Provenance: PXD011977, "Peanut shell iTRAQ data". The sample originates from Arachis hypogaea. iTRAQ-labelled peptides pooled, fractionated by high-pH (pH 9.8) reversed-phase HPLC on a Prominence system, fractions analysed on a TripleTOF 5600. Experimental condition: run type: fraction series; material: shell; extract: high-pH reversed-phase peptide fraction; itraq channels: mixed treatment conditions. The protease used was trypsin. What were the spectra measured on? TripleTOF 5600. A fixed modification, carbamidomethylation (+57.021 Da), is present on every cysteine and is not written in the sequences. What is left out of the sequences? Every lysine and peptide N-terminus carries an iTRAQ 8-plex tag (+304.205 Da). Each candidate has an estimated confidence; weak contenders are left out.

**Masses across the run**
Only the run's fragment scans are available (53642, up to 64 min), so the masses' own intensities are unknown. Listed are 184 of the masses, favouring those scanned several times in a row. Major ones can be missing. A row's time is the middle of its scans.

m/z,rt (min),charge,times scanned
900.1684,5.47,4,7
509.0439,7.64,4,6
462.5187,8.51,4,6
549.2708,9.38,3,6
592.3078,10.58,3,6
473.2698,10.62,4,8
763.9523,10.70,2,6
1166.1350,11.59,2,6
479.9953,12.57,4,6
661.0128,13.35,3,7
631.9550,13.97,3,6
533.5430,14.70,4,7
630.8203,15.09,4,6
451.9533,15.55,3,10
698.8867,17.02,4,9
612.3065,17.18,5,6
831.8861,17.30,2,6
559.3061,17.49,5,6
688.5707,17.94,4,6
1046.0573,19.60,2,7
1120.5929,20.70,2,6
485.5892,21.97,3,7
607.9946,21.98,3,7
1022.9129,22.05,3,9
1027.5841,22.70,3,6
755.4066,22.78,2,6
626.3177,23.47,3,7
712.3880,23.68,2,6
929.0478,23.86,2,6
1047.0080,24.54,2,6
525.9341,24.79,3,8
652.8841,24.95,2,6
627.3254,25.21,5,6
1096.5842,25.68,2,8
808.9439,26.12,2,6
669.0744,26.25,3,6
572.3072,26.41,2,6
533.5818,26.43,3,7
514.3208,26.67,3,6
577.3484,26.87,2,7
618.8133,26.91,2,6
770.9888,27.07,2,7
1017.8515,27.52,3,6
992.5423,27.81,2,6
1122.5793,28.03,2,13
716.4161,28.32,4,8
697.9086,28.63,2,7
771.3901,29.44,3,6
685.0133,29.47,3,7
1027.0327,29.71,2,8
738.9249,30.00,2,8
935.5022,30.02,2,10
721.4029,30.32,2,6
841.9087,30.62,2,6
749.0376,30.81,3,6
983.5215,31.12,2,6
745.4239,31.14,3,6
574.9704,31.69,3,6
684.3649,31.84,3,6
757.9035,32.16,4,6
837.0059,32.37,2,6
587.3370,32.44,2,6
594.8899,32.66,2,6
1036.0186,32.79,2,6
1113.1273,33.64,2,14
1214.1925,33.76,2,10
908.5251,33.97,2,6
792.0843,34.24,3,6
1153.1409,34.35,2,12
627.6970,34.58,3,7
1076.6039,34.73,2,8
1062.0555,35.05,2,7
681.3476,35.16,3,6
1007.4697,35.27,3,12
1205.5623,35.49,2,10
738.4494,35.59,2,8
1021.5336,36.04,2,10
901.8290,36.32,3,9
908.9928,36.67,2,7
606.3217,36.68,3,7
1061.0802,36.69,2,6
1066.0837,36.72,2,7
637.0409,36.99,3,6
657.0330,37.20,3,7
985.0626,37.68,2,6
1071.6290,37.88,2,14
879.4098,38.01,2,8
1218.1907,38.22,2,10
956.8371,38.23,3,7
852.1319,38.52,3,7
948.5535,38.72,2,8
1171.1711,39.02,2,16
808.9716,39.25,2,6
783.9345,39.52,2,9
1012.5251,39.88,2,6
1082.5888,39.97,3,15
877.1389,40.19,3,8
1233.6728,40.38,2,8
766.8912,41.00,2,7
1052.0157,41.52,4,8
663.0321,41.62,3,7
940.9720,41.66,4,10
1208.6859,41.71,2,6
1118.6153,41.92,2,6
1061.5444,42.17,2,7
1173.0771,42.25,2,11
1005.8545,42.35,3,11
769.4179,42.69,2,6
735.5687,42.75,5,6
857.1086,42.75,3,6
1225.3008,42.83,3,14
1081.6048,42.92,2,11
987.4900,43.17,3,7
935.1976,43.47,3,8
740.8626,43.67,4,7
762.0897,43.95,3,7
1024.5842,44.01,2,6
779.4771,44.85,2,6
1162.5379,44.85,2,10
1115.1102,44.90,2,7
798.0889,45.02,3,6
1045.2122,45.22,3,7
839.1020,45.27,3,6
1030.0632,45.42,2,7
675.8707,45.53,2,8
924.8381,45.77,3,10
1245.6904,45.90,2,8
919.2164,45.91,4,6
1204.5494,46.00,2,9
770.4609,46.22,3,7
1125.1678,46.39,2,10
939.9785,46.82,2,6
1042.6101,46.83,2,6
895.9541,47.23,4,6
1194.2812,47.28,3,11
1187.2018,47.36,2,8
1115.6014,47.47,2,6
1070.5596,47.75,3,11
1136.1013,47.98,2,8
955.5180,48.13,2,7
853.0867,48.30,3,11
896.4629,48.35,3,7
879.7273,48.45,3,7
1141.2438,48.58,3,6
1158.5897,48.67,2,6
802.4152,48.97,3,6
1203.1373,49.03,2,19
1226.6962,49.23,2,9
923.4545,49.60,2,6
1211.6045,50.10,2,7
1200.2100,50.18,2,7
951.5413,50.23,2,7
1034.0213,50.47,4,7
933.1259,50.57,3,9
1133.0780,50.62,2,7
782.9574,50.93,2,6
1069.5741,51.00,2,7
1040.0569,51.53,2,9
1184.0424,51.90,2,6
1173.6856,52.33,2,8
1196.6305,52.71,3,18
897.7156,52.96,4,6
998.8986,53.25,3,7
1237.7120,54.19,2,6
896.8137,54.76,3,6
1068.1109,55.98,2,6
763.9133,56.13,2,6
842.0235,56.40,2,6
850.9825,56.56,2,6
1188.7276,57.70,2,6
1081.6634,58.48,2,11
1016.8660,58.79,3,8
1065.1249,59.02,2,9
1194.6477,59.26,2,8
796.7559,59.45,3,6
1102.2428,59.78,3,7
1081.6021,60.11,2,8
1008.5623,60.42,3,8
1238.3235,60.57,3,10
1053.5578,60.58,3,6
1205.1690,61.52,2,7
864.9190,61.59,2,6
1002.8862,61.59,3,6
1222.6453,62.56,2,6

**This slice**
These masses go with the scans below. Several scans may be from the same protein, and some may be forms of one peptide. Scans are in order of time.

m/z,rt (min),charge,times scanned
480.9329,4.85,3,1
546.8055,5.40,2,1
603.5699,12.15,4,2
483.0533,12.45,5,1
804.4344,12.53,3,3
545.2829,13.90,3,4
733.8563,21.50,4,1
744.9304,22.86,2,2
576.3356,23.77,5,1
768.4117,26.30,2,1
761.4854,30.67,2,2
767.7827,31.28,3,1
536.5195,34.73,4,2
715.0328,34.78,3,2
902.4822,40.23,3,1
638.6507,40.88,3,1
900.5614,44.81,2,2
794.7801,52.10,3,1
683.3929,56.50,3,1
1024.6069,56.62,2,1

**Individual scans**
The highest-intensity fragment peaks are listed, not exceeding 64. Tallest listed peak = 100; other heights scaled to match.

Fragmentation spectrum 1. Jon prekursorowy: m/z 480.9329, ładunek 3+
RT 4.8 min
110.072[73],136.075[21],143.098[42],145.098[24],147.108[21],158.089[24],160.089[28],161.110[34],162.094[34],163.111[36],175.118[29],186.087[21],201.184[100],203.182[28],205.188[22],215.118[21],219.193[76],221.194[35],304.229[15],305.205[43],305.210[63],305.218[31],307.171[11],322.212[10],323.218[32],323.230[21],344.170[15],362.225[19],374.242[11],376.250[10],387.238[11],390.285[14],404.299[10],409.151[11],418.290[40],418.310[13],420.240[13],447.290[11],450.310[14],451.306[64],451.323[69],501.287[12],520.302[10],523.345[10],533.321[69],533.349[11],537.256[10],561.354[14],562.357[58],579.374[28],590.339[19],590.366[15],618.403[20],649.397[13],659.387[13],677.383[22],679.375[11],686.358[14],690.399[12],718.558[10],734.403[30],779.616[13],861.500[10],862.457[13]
Labelled peaks:
mz,ion
451.323,y1
579.374,y2
418.290,b1
533.321,b2
590.339,b3
677.383,b4
734.403,b5
862.457,b6
690.399,y3-17
562.357,a3
305.210,tag ion
Sequences that fit:
#1 LDGSGQQK (confidence 99%)
Protein: Enoyl reductase (ER) domain-containing protein (Ahy_B03g067317, A0A445A6F4)

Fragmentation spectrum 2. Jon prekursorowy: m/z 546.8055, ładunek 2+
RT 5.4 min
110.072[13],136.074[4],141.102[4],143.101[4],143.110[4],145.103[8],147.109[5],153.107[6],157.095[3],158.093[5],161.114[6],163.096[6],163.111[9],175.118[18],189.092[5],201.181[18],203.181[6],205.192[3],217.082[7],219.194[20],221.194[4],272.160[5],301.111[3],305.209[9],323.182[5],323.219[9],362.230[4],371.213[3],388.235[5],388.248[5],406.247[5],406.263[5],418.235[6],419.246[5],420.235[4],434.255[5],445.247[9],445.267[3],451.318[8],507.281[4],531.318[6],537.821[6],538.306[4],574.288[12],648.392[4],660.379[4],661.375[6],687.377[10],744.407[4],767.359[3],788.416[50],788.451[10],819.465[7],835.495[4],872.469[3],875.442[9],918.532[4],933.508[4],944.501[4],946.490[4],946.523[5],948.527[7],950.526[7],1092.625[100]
Labelled peaks:
mz,ion
175.118,y1
388.235,y3
445.247,y4
574.288,y5
687.377,y6
406.263,b1
648.392,b3
819.465,b5
918.532,b6
158.093,y1-17
371.213,y3-17
537.821,parent-18^2
538.306,parent-17^2
Sequences that fit:
#1 TIEGNVR (confidence 99%)
Protein: Uncharacterized protein (Ahy_A05g023187, A0A445D2J9)

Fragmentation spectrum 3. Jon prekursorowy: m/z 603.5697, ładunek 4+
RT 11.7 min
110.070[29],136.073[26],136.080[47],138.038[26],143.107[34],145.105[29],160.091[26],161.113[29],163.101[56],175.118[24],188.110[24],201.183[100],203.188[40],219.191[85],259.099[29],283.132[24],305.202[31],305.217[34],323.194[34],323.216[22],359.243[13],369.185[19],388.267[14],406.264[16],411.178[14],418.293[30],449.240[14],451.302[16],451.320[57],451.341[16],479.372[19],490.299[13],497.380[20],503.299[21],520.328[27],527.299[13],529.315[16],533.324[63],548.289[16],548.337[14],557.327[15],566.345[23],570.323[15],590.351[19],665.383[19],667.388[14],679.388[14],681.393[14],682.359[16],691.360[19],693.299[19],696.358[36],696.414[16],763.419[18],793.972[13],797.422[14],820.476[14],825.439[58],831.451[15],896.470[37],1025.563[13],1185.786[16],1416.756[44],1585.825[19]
Labelled peaks:
mz,ion
451.320,y1
566.345,y2
665.383,y6^2
1416.756,y7
418.293,b1
533.324,b2
825.439,b4
896.470,b5
548.337,y2-18
Sequences that fit:
#1 IDYEAVSTDKDDK (confidence 99%)
Protein: 1,4-alpha-glucan-branching enzyme 1, chloroplastic/amyloplastic (Ahy_A06g028110, A0A445CQC8)

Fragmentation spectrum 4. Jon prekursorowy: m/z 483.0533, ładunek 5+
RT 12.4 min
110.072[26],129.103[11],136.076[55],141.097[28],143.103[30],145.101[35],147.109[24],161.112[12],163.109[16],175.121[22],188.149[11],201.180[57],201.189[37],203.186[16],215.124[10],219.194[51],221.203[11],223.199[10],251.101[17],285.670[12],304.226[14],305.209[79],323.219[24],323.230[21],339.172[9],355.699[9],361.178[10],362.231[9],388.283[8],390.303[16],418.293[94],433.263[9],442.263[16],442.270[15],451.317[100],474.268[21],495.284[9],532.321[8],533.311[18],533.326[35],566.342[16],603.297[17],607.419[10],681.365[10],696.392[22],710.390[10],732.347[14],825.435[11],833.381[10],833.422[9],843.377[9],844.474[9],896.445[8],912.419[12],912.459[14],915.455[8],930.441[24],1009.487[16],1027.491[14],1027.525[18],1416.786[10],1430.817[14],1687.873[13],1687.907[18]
Same neutral mass as scan 3, at another charge. Shared peaks include scan 3's b1, b2, b4, y1, y2 and y7.
Labelled peaks:
mz,ion
451.317,y1
566.342,y2
681.365,y3
1416.786,y7
418.293,b1
533.326,b2
696.392,b3
825.435,b4
390.303,a1
136.076,immonium Y
Sequences that fit:
#1 IDYEAVSTDKDDK (confidence 99%)
Protein: 1,4-alpha-glucan-branching enzyme 1, chloroplastic/amyloplastic (Ahy_A06g028110, A0A445CQC8)

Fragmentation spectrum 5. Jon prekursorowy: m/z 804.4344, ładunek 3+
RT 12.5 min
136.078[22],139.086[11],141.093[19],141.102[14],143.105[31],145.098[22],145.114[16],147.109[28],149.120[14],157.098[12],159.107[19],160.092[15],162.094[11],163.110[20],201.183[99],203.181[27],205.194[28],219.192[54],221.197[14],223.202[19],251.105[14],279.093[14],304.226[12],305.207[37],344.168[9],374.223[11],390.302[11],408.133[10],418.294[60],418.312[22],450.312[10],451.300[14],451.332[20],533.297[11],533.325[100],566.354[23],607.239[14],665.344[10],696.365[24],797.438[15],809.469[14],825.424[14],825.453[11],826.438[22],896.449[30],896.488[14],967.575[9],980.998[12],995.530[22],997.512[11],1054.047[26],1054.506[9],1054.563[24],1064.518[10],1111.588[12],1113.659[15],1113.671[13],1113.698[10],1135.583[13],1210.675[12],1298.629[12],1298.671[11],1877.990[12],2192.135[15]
The same neutral mass as scan 3, in a different charge state. The peaks in common include scan 3's b1, b2, b4, b5 and y2.
Labelled peaks:
mz,ion
566.354,y2
1113.671,y4
997.512,y12^2
665.344,y12^3
418.294,b1
533.325,b2
825.424,b4
896.449,b5
995.530,b6
1298.629,b9
980.998,b12^2
1210.675,y5-18
390.302,a1
136.078,immonium Y
Sequences that fit:
#1 IDYEAVSTDKDDK (confidence 99%)
Protein: 1,4-alpha-glucan-branching enzyme 1, chloroplastic/amyloplastic (Ahy_A06g028110, A0A445CQC8)

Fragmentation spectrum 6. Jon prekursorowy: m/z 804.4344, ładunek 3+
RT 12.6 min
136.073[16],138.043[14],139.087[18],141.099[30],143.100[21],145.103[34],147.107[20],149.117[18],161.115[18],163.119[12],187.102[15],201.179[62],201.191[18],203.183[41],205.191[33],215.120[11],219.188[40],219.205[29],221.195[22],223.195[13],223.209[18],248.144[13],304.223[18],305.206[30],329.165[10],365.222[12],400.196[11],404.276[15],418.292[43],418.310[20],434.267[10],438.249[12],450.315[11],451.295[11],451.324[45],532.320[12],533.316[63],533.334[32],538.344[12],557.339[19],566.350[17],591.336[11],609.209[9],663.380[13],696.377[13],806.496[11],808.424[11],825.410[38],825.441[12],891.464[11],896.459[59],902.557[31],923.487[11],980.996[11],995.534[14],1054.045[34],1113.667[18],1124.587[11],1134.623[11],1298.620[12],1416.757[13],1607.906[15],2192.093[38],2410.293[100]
Same precursor as scan 5 and at about the same time. Recurring here: scan 5's b2, b4, b5, b6, b9, b12^2, y2 and y4.
Labelled peaks:
mz,ion
451.324,y1
566.350,y2
1113.667,y4
557.339,y4^2
1416.757,y7
418.292,b1
533.316,b2
696.377,b3
825.441,b4
896.459,b5
995.534,b6
1298.620,b9
923.487,b11^2
980.996,b12^2
136.073,immonium Y
Sequences that fit:
#1 IDYEAVSTDKDDK (confidence 99%)
Protein: 1,4-alpha-glucan-branching enzyme 1, chloroplastic/amyloplastic (Ahy_A06g028110, A0A445CQC8)

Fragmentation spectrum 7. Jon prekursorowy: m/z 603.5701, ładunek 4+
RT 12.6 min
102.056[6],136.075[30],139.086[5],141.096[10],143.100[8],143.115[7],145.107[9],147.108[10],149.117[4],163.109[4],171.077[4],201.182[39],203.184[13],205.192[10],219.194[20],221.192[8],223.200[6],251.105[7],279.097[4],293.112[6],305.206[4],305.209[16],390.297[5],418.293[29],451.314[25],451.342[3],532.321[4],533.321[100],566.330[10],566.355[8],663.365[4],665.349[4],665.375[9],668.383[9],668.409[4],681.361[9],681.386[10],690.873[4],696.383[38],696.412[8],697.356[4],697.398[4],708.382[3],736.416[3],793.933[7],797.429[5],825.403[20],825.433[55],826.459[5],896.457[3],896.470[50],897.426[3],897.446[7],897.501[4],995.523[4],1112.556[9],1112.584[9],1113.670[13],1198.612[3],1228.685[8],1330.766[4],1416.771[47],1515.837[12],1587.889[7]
Same precursor as scan 3. Shared peaks include scan 3's b1, b2, b4, b5, y1, y2, y6^2 and y7.
Labelled peaks:
mz,ion
451.314,y1
566.355,y2
681.361,y3
1113.670,y4
1228.685,y5
665.375,y6^2
1416.771,y7
1515.837,y8
793.933,y9^2
665.349,y12^3
418.293,b1
533.321,b2
696.383,b3
825.433,b4
896.470,b5
995.523,b6
663.365,y3-18
390.297,a1
668.383,a3
797.429,a4
279.097,int. DY
293.112,int. YE
102.056,immonium E
136.075,immonium Y
305.209,tag ion
Sequences that fit:
#1 IDYEAVSTDKDDK (confidence 99%)
Protein: 1,4-alpha-glucan-branching enzyme 1, chloroplastic/amyloplastic (Ahy_A06g028110, A0A445CQC8)

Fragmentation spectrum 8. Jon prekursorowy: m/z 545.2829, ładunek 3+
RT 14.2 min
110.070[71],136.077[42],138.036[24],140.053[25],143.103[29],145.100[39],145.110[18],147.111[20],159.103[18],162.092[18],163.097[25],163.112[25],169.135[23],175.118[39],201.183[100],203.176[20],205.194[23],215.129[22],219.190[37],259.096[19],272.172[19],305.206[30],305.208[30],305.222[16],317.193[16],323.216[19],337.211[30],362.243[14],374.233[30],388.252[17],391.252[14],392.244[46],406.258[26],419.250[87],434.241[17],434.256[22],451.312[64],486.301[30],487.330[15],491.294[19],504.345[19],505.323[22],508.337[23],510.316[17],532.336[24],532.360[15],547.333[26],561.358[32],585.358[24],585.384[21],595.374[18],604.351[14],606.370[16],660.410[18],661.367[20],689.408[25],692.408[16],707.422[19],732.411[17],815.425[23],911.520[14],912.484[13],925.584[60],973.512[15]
Labelled peaks:
mz,ion
451.312,y1
419.250,b1
532.336,b2
661.367,b3
732.411,b4
391.252,a1
504.345,a2
136.077,immonium Y
305.208,tag ion
Sequences that fit:
#1 NIEAYQCK (confidence 95%)
Protein: Zinc finger PMZ-type domain-containing protein (Ahy_A04g018793, A0A445DEK5)

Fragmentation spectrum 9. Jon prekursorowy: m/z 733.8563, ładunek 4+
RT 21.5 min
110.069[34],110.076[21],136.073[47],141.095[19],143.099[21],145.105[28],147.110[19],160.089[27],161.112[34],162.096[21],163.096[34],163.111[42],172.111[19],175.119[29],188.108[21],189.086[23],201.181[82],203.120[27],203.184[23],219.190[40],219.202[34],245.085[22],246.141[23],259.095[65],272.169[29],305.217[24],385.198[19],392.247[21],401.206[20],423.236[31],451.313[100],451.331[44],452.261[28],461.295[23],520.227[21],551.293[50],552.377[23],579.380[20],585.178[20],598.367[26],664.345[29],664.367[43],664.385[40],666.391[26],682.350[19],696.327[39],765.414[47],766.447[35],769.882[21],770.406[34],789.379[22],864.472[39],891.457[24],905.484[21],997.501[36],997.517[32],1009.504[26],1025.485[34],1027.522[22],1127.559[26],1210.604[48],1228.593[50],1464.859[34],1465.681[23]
Labelled peaks:
mz,ion
451.313,y1
579.380,y2
666.391,y3
1025.485,y6
461.295,b2
598.367,b3
770.406,b5
1127.559,b8
1228.593,b9
696.327,b10^2
769.882,b11^2
1210.604,b9-18
110.069,immonium H
136.073,immonium Y
Sequences that fit:
#1 GVHGDLN(deam)ETYFVGNVDEDSQK (confidence 90%)
Protein: Methionine aminopeptidase (Ahy_A02g005431, A0A445E755)

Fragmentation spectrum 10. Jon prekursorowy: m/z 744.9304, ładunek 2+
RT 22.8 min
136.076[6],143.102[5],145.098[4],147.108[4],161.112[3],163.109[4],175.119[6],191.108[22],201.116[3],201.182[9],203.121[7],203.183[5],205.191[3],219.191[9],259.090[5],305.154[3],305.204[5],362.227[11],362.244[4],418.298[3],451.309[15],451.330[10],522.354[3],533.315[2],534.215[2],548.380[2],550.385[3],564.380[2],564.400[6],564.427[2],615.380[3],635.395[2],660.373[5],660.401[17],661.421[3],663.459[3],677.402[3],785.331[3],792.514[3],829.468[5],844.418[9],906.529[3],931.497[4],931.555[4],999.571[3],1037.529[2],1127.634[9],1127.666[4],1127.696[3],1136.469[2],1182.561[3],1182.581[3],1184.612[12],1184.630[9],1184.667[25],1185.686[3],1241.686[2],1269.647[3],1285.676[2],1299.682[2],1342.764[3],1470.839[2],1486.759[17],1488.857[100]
Labelled peaks:
mz,ion
175.119,y1
660.401,y6
1127.634,y11
615.380,b4
829.468,b6
999.571,b8
1488.857,parent
Sequences that fit:
#1 GPVGVDGLLTTR (confidence 90%)
Protein: Delta-1-pyrroline-5-carboxylate synthase (Ahy_A03g011406, A0A445DQM8)

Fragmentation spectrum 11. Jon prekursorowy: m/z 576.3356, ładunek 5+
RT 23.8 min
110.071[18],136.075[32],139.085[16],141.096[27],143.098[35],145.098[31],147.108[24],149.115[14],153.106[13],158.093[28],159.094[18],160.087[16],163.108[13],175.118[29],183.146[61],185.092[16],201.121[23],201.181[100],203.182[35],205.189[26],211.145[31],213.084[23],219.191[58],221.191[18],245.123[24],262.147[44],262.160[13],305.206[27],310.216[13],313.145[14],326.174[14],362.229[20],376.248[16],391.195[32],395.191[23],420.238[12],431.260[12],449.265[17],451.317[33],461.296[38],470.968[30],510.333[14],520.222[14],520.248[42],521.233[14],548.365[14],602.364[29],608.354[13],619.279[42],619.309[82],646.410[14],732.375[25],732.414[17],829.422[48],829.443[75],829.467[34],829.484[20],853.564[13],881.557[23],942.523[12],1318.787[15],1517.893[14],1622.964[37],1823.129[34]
Labelled peaks:
mz,ion
175.118,y1
262.147,y2
391.195,y3
619.309,y5
732.375,y6
829.443,y7
942.523,y8
362.229,b1
449.265,b2
881.557,b3
1823.129,b9
158.093,y1-17
245.123,y2-17
431.260,b2-18
853.564,a3
Sequences that fit:
#1 GSKPKPDLSILPIVEESR (confidence 99%)
Protein: Uncharacterized protein (Ahy_A05g023187, A0A445D2J9)

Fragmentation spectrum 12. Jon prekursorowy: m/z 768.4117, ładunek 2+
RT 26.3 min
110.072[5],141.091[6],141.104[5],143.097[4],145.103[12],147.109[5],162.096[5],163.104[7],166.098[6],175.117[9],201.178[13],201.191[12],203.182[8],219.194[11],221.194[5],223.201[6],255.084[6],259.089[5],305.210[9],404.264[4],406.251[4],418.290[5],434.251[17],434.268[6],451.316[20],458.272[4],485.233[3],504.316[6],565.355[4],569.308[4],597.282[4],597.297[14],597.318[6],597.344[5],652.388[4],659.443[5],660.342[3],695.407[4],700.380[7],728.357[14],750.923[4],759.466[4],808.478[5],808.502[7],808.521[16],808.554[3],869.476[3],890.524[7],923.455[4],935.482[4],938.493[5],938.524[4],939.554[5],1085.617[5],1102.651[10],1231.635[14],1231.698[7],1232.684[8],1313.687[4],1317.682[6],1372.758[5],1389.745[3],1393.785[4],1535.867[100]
Labelled peaks:
mz,ion
451.316,y1
652.388,y3
808.502,y4
434.251,b1
597.318,b2
728.357,b3
305.210,tag ion
Sequences that fit:
#1 EYMRNSK (confidence 90%)
Protein: Uncharacterized protein (Ahy_A10g048658, A0A445B5N8)

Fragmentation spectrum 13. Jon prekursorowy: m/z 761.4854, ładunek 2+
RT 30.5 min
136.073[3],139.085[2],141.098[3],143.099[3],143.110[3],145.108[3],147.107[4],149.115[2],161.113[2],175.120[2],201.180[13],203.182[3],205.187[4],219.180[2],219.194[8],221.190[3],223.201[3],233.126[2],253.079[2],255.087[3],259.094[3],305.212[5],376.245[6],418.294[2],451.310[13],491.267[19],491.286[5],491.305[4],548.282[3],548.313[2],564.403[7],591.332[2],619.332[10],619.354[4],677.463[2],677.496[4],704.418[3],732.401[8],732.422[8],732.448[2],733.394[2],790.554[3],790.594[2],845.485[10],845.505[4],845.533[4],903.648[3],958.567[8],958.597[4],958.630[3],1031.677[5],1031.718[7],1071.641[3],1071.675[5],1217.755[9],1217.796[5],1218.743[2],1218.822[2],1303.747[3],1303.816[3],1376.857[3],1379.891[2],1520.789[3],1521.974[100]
Labelled peaks:
mz,ion
451.310,y1
564.403,y2
677.496,y3
903.648,y5
1031.718,y7
376.245,b1
491.286,b2
619.332,b4
732.422,b5
845.505,b6
958.597,b7
1071.675,b8
305.212,tag ion
Sequences that fit:
#1 ADGALLLLK (confidence 99%)
Protein: Uncharacterized protein (Ahy_A05g023187, A0A445D2J9)

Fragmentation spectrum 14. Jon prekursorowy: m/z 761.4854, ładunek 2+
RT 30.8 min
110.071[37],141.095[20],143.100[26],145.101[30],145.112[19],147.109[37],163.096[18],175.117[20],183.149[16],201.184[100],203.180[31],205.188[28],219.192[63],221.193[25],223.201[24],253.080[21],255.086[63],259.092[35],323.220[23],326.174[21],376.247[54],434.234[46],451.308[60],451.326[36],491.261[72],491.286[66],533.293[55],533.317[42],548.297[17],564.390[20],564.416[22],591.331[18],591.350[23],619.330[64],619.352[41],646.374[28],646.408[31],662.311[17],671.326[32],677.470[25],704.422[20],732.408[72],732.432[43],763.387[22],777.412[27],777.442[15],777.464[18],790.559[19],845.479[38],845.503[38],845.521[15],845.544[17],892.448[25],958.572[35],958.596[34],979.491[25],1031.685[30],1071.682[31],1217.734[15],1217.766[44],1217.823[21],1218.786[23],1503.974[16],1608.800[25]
Same precursor as scan 13 and at about the same time. Recurring here: that scan's b1, b2, b4, b5, b6, b7 and b8.
Labelled peaks:
mz,ion
451.326,y1
790.559,y4
376.247,b1
491.286,b2
548.297,b3
619.330,b4
732.408,b5
845.503,b6
958.596,b7
1071.682,b8
704.422,a5
Sequences that fit:
#1 ADGALLLLK (confidence 99%)
Protein: Uncharacterized protein (Ahy_A05g023187, A0A445D2J9)

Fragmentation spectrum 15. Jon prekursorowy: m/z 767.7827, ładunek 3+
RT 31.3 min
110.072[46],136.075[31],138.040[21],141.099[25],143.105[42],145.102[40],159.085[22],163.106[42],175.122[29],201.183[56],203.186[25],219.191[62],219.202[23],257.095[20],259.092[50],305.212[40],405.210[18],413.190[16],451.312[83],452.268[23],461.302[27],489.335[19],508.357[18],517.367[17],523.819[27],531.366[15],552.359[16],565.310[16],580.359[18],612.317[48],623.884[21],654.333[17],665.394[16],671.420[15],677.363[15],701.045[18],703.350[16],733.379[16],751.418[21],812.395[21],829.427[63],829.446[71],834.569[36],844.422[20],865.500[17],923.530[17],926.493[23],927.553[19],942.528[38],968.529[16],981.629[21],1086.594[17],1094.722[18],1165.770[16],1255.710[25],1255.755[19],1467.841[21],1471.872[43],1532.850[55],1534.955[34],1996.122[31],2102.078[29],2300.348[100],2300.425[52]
Against scan 11, this peptide measures about 576.32 Da lighter. The peaks in common include that scan's y1, y7 and y8.
Labelled peaks:
mz,ion
175.122,y1
829.446,y7
942.528,y8
1255.710,y11
834.569,b2
523.819,b4^2
580.359,b5^2
623.884,b6^2
677.363,y12-17^2
671.420,b7-18^2
305.212,tag ion
Sequences that fit:
#1 PKPDLSILPIVEESR (confidence 99%)
Protein: Uncharacterized protein (Ahy_A05g023187, A0A445D2J9)

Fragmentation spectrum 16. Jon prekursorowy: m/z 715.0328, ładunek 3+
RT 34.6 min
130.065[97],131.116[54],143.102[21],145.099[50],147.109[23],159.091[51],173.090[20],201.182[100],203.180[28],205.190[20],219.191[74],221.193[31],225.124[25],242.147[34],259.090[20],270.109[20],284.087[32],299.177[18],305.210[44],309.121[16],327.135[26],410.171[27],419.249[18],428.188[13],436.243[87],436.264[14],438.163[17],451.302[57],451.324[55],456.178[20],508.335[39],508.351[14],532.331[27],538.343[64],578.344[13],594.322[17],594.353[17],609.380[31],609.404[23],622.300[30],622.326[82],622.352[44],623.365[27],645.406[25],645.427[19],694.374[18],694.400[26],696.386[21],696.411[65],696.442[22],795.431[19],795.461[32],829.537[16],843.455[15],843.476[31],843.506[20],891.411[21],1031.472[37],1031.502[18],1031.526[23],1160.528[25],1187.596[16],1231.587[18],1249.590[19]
Labelled peaks:
mz,ion
451.324,y1
508.335,y2
623.365,y3
694.400,y4
795.461,y5
436.243,b1
622.326,b2
891.411,b5
1249.590,b8
1160.528,b7-18
1231.587,b8-18
159.091,immonium W
305.210,tag ion
Sequences that fit:
#1 MWPDGWTAVTADGK (confidence 99%)
Protein: Methionine aminopeptidase (Ahy_A02g005431, A0A445E755)

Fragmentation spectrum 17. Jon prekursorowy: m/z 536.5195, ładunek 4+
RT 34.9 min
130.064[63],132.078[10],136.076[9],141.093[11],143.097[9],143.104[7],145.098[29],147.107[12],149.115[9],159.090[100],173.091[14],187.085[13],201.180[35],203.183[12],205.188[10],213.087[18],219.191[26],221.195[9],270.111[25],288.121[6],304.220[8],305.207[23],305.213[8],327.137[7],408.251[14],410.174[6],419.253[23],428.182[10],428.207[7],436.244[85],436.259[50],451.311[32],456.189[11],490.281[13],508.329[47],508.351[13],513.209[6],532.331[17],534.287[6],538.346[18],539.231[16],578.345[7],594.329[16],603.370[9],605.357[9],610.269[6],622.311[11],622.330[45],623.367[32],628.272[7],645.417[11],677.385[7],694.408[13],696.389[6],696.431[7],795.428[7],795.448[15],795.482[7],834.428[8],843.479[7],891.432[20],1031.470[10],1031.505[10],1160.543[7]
The same neutral mass as scan 16, at another charge and at about the same time. Shared peaks include that scan's b2, b5, y2, y3, y4 and y5.
Labelled peaks:
mz,ion
451.311,y1
508.329,y2
623.367,y3
694.408,y4
795.448,y5
436.259,b1
622.330,b2
834.428,b4
891.432,b5
605.357,y3-18
677.385,y4-17
1160.543,b7-18
408.251,a1
594.329,a2
288.121,int. TAD
456.189,int. WPDG
628.272,int. PDGWTA
159.090,immonium W
305.213,tag ion
Sequences that fit:
#1 MWPDGWTAVTADGK (confidence 99%)
Protein: Methionine aminopeptidase (Ahy_A02g005431, A0A445E755)

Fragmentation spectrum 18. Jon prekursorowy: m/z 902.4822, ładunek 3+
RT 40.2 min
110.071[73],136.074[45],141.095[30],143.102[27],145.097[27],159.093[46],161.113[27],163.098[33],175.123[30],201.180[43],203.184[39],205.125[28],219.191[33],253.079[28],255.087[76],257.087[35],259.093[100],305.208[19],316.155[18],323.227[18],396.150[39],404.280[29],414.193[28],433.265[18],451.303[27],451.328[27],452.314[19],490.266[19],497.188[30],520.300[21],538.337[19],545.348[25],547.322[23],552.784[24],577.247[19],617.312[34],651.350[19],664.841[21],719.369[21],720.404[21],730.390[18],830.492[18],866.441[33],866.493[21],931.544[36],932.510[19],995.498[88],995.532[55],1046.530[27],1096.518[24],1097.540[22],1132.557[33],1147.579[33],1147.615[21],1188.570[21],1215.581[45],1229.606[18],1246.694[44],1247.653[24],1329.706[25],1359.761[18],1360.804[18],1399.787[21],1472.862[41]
Labelled peaks:
mz,ion
545.348,y5
1046.530,y10
1147.579,y11
1359.761,y13
433.265,b1
520.300,b2
995.498,b6
1132.557,b7
617.312,b8^2
730.390,b10^2
316.155,y3-17
1229.606,y12-17
1215.581,b8-18
664.841,b9-18^2
110.071,immonium H
305.208,tag ion
Sequences that fit:
#1 QSAQFEHTLLVTDTGVEVLTGR (confidence 90%)
Protein: Methionine aminopeptidase (Ahy_A02g005431, A0A445E755)

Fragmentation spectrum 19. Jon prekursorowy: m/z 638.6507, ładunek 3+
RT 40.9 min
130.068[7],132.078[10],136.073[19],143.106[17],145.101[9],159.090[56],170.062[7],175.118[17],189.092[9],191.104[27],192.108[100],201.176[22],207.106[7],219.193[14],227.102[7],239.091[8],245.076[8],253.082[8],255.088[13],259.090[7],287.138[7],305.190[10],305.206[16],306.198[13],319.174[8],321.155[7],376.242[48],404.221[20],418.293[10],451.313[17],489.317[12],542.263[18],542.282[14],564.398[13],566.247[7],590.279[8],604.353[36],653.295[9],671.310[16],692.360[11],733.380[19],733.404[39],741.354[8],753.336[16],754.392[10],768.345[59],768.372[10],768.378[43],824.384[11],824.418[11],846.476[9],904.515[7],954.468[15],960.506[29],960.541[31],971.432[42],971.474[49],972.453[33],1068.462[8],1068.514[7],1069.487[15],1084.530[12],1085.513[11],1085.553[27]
Labelled peaks:
mz,ion
175.118,y1
542.263,y4
671.310,y5
768.372,y6
1068.462,y8
376.242,b1
604.353,b3
733.404,b4
846.476,b5
960.541,b6
321.155,y2-17
653.295,y5-18
136.073,immonium Y
159.090,immonium W
Sequences that fit:
#1 AIDEINWPEGFYR (confidence 99%)
Protein: Phosphoribosylamine--glycine ligase (Ahy_A02g005670, A0A445E7J0)

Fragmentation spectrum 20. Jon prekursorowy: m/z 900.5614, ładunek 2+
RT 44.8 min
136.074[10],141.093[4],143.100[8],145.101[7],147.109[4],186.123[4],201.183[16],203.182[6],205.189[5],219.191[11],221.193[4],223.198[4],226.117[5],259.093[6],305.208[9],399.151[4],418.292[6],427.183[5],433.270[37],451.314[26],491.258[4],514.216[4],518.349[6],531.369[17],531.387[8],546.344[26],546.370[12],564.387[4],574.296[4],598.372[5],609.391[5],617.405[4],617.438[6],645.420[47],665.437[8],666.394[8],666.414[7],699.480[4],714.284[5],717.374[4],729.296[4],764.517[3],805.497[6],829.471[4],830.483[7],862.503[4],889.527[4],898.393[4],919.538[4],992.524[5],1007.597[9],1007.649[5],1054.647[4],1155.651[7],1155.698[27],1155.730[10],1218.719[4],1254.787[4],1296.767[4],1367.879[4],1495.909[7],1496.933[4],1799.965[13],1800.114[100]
Labelled peaks:
mz,ion
451.314,y1
665.437,y3
764.517,y4
1155.698,y7
1254.787,y8
1367.879,y9
433.270,b1
546.344,b2
645.420,b3
889.527,b5
1218.719,b8-18
518.349,a2
617.438,a3
1800.114,parent
305.208,tag ion
Sequences that fit:
#1 QLVPFFVTIK (confidence 95%)
Protein: Enoyl reductase (ER) domain-containing protein (Ahy_B03g067317, A0A445A6F4)

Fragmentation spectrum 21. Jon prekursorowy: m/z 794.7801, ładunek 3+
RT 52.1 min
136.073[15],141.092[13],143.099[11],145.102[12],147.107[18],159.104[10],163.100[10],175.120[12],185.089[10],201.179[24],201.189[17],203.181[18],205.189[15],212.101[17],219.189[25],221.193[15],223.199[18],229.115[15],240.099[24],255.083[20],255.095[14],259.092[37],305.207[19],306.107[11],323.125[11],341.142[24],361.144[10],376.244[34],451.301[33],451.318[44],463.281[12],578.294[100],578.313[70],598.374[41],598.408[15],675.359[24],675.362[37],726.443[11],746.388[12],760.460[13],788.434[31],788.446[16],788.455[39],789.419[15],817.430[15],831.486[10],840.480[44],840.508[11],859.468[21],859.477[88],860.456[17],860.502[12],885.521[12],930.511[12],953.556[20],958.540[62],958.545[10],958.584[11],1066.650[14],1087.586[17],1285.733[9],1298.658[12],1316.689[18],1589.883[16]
Labelled peaks:
mz,ion
451.318,y1
598.374,y2
726.443,y3
840.480,y4
953.556,y5
1066.650,y6
376.244,b1
463.281,b2
578.313,b3
675.362,b4
788.446,b5
859.477,b6
958.545,b7
1087.586,b8
1316.689,b10
1298.658,b10-18
831.486,a6
Sequences that fit:
#1 ASDPLAVEQTLLNQFK (confidence 99%)
Protein: C2 domain-containing protein (Ahy_B10g102136, A0A444X1A4)

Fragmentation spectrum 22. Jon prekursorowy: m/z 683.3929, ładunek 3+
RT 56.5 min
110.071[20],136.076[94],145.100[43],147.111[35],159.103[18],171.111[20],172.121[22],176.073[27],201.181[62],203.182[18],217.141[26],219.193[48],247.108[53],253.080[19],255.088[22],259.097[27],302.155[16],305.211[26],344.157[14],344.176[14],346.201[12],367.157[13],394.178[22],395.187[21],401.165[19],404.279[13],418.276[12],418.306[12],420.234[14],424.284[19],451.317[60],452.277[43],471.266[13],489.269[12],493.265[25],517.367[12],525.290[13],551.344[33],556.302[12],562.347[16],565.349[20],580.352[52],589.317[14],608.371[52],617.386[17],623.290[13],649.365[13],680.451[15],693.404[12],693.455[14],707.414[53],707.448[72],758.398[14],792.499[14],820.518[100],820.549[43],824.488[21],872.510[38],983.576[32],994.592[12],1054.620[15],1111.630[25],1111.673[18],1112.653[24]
Labelled peaks:
mz,ion
451.317,y1
580.352,y2
693.455,y3
824.488,y4
994.592,y6
452.277,b1
551.344,b2
608.371,b3
707.448,b4
820.518,b5
983.576,b6
1054.620,b7
1111.630,b8
562.347,y2-18
424.284,a1
136.076,immonium Y
305.211,tag ion
Sequences that fit:
#1 FVGVLYAGLMIEK (confidence 99%)
Protein: Phosphoribosylamine--glycine ligase (Ahy_A02g005670, A0A445E7J0)

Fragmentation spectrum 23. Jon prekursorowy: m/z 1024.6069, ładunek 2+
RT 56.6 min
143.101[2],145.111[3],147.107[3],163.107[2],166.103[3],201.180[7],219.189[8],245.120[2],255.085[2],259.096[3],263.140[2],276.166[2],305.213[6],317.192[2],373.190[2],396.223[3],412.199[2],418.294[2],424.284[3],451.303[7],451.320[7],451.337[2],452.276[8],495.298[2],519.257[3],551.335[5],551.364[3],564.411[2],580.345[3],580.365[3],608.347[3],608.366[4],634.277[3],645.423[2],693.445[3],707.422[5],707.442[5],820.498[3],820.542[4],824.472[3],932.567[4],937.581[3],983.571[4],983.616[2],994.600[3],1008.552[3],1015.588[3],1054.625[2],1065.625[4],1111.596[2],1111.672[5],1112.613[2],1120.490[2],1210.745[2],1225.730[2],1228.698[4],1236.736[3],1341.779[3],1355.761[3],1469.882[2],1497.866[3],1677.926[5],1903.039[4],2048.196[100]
The same neutral mass as scan 22, in a different charge state and at about the same time. The peaks in common include that scan's b4, b6, b7, y1, y2, y3, y4 and y6.
Labelled peaks:
mz,ion
451.320,y1
580.365,y2
693.445,y3
824.472,y4
937.581,y5
994.600,y6
1065.625,y7
1228.698,y8
1341.779,y9
1497.866,y11
452.276,b1
608.366,b3
707.442,b4
983.571,b6
1054.625,b7
1355.761,b10
424.284,a1
1015.588,parent-18^2
2048.196,parent
373.190,int. AGLM
305.213,tag ion
Sequences that fit:
#1 FVGVLYAGLMIEK (confidence 99%)
Protein: Phosphoribosylamine--glycine ligase (Ahy_A02g005670, A0A445E7J0)

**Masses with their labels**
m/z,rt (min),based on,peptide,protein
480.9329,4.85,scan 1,LDGSGQQK,Enoyl reductase (ER) domain-containing protein (A0A445A6F4)
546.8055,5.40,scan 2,TIEGNVR,Uncharacterized protein (A0A445D2J9)
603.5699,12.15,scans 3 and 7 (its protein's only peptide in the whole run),IDYEAVSTDKDDK,"1,4-alpha-glucan-branching enzyme 1, chloroplastic/amyloplastic (A0A445CQC8) (rests on one peptide)"
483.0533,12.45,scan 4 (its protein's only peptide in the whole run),IDYEAVSTDKDDK,"1,4-alpha-glucan-branching enzyme 1, chloroplastic/amyloplastic (A0A445CQC8) (rests on one peptide)"
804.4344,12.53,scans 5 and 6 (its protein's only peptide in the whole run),IDYEAVSTDKDDK,"1,4-alpha-glucan-branching enzyme 1, chloroplastic/amyloplastic (A0A445CQC8) (rests on one peptide)"
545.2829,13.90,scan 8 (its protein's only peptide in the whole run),NIEAYQCK,Zinc finger PMZ-type domain-containing protein (A0A445DEK5) (rests on one peptide)
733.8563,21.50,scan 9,GVHGDLN(deam)ETYFVGNVDEDSQK,Methionine aminopeptidase (A0A445E755)
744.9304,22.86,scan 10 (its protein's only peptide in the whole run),GPVGVDGLLTTR,Delta-1-pyrroline-5-carboxylate synthase (A0A445DQM8) (rests on one peptide)
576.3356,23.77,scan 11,GSKPKPDLSILPIVEESR,Uncharacterized protein (A0A445D2J9)
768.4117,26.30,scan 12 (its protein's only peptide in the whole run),EYMRNSK,Uncharacterized protein (A0A445B5N8) (rests on one peptide)
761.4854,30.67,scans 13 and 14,ADGALLLLK,Uncharacterized protein (A0A445D2J9)
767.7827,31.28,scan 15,PKPDLSILPIVEESR,Uncharacterized protein (A0A445D2J9)
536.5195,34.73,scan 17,MWPDGWTAVTADGK,Methionine aminopeptidase (A0A445E755)
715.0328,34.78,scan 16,MWPDGWTAVTADGK,Methionine aminopeptidase (A0A445E755)
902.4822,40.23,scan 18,QSAQFEHTLLVTDTGVEVLTGR,Methionine aminopeptidase (A0A445E755)
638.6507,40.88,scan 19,AIDEINWPEGFYR,Phosphoribosylamine--glycine ligase (A0A445E7J0)
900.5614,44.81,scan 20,QLVPFFVTIK,Enoyl reductase (ER) domain-containing protein (A0A445A6F4)
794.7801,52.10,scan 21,ASDPLAVEQTLLNQFK,C2 domain-containing protein (A0A444X1A4)
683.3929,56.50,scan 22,FVGVLYAGLMIEK,Phosphoribosylamine--glycine ligase (A0A445E7J0)
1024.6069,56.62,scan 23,FVGVLYAGLMIEK,Phosphoribosylamine--glycine ligase (A0A445E7J0)

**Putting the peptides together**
- Scans 1 and 20: 2 peptides of Enoyl reductase (ER) domain-containing protein (Ahy_B03g067317, A0A445A6F4). These scans cover residues 160-167 and 281-290 of its 339 residues.
- Scans 2, 11, 13, 14 and 15: 4 peptides of Uncharacterized protein (Ahy_A05g023187, A0A445D2J9). These scans cover residues 357-363, 376-384 and 594-611 of its 731 residues.
- Scans 9, 16, 17 and 18: 3 peptides of Methionine aminopeptidase (Ahy_A02g005431, A0A445E755). These scans cover residues 242-262 and 354-389 of its 402 residues.
- Scans 19, 22 and 23: 2 peptides of Phosphoribosylamine--glycine ligase (Ahy_A02g005670, A0A445E7J0). These scans cover residues 358-370 and 499-511 of its 528 residues.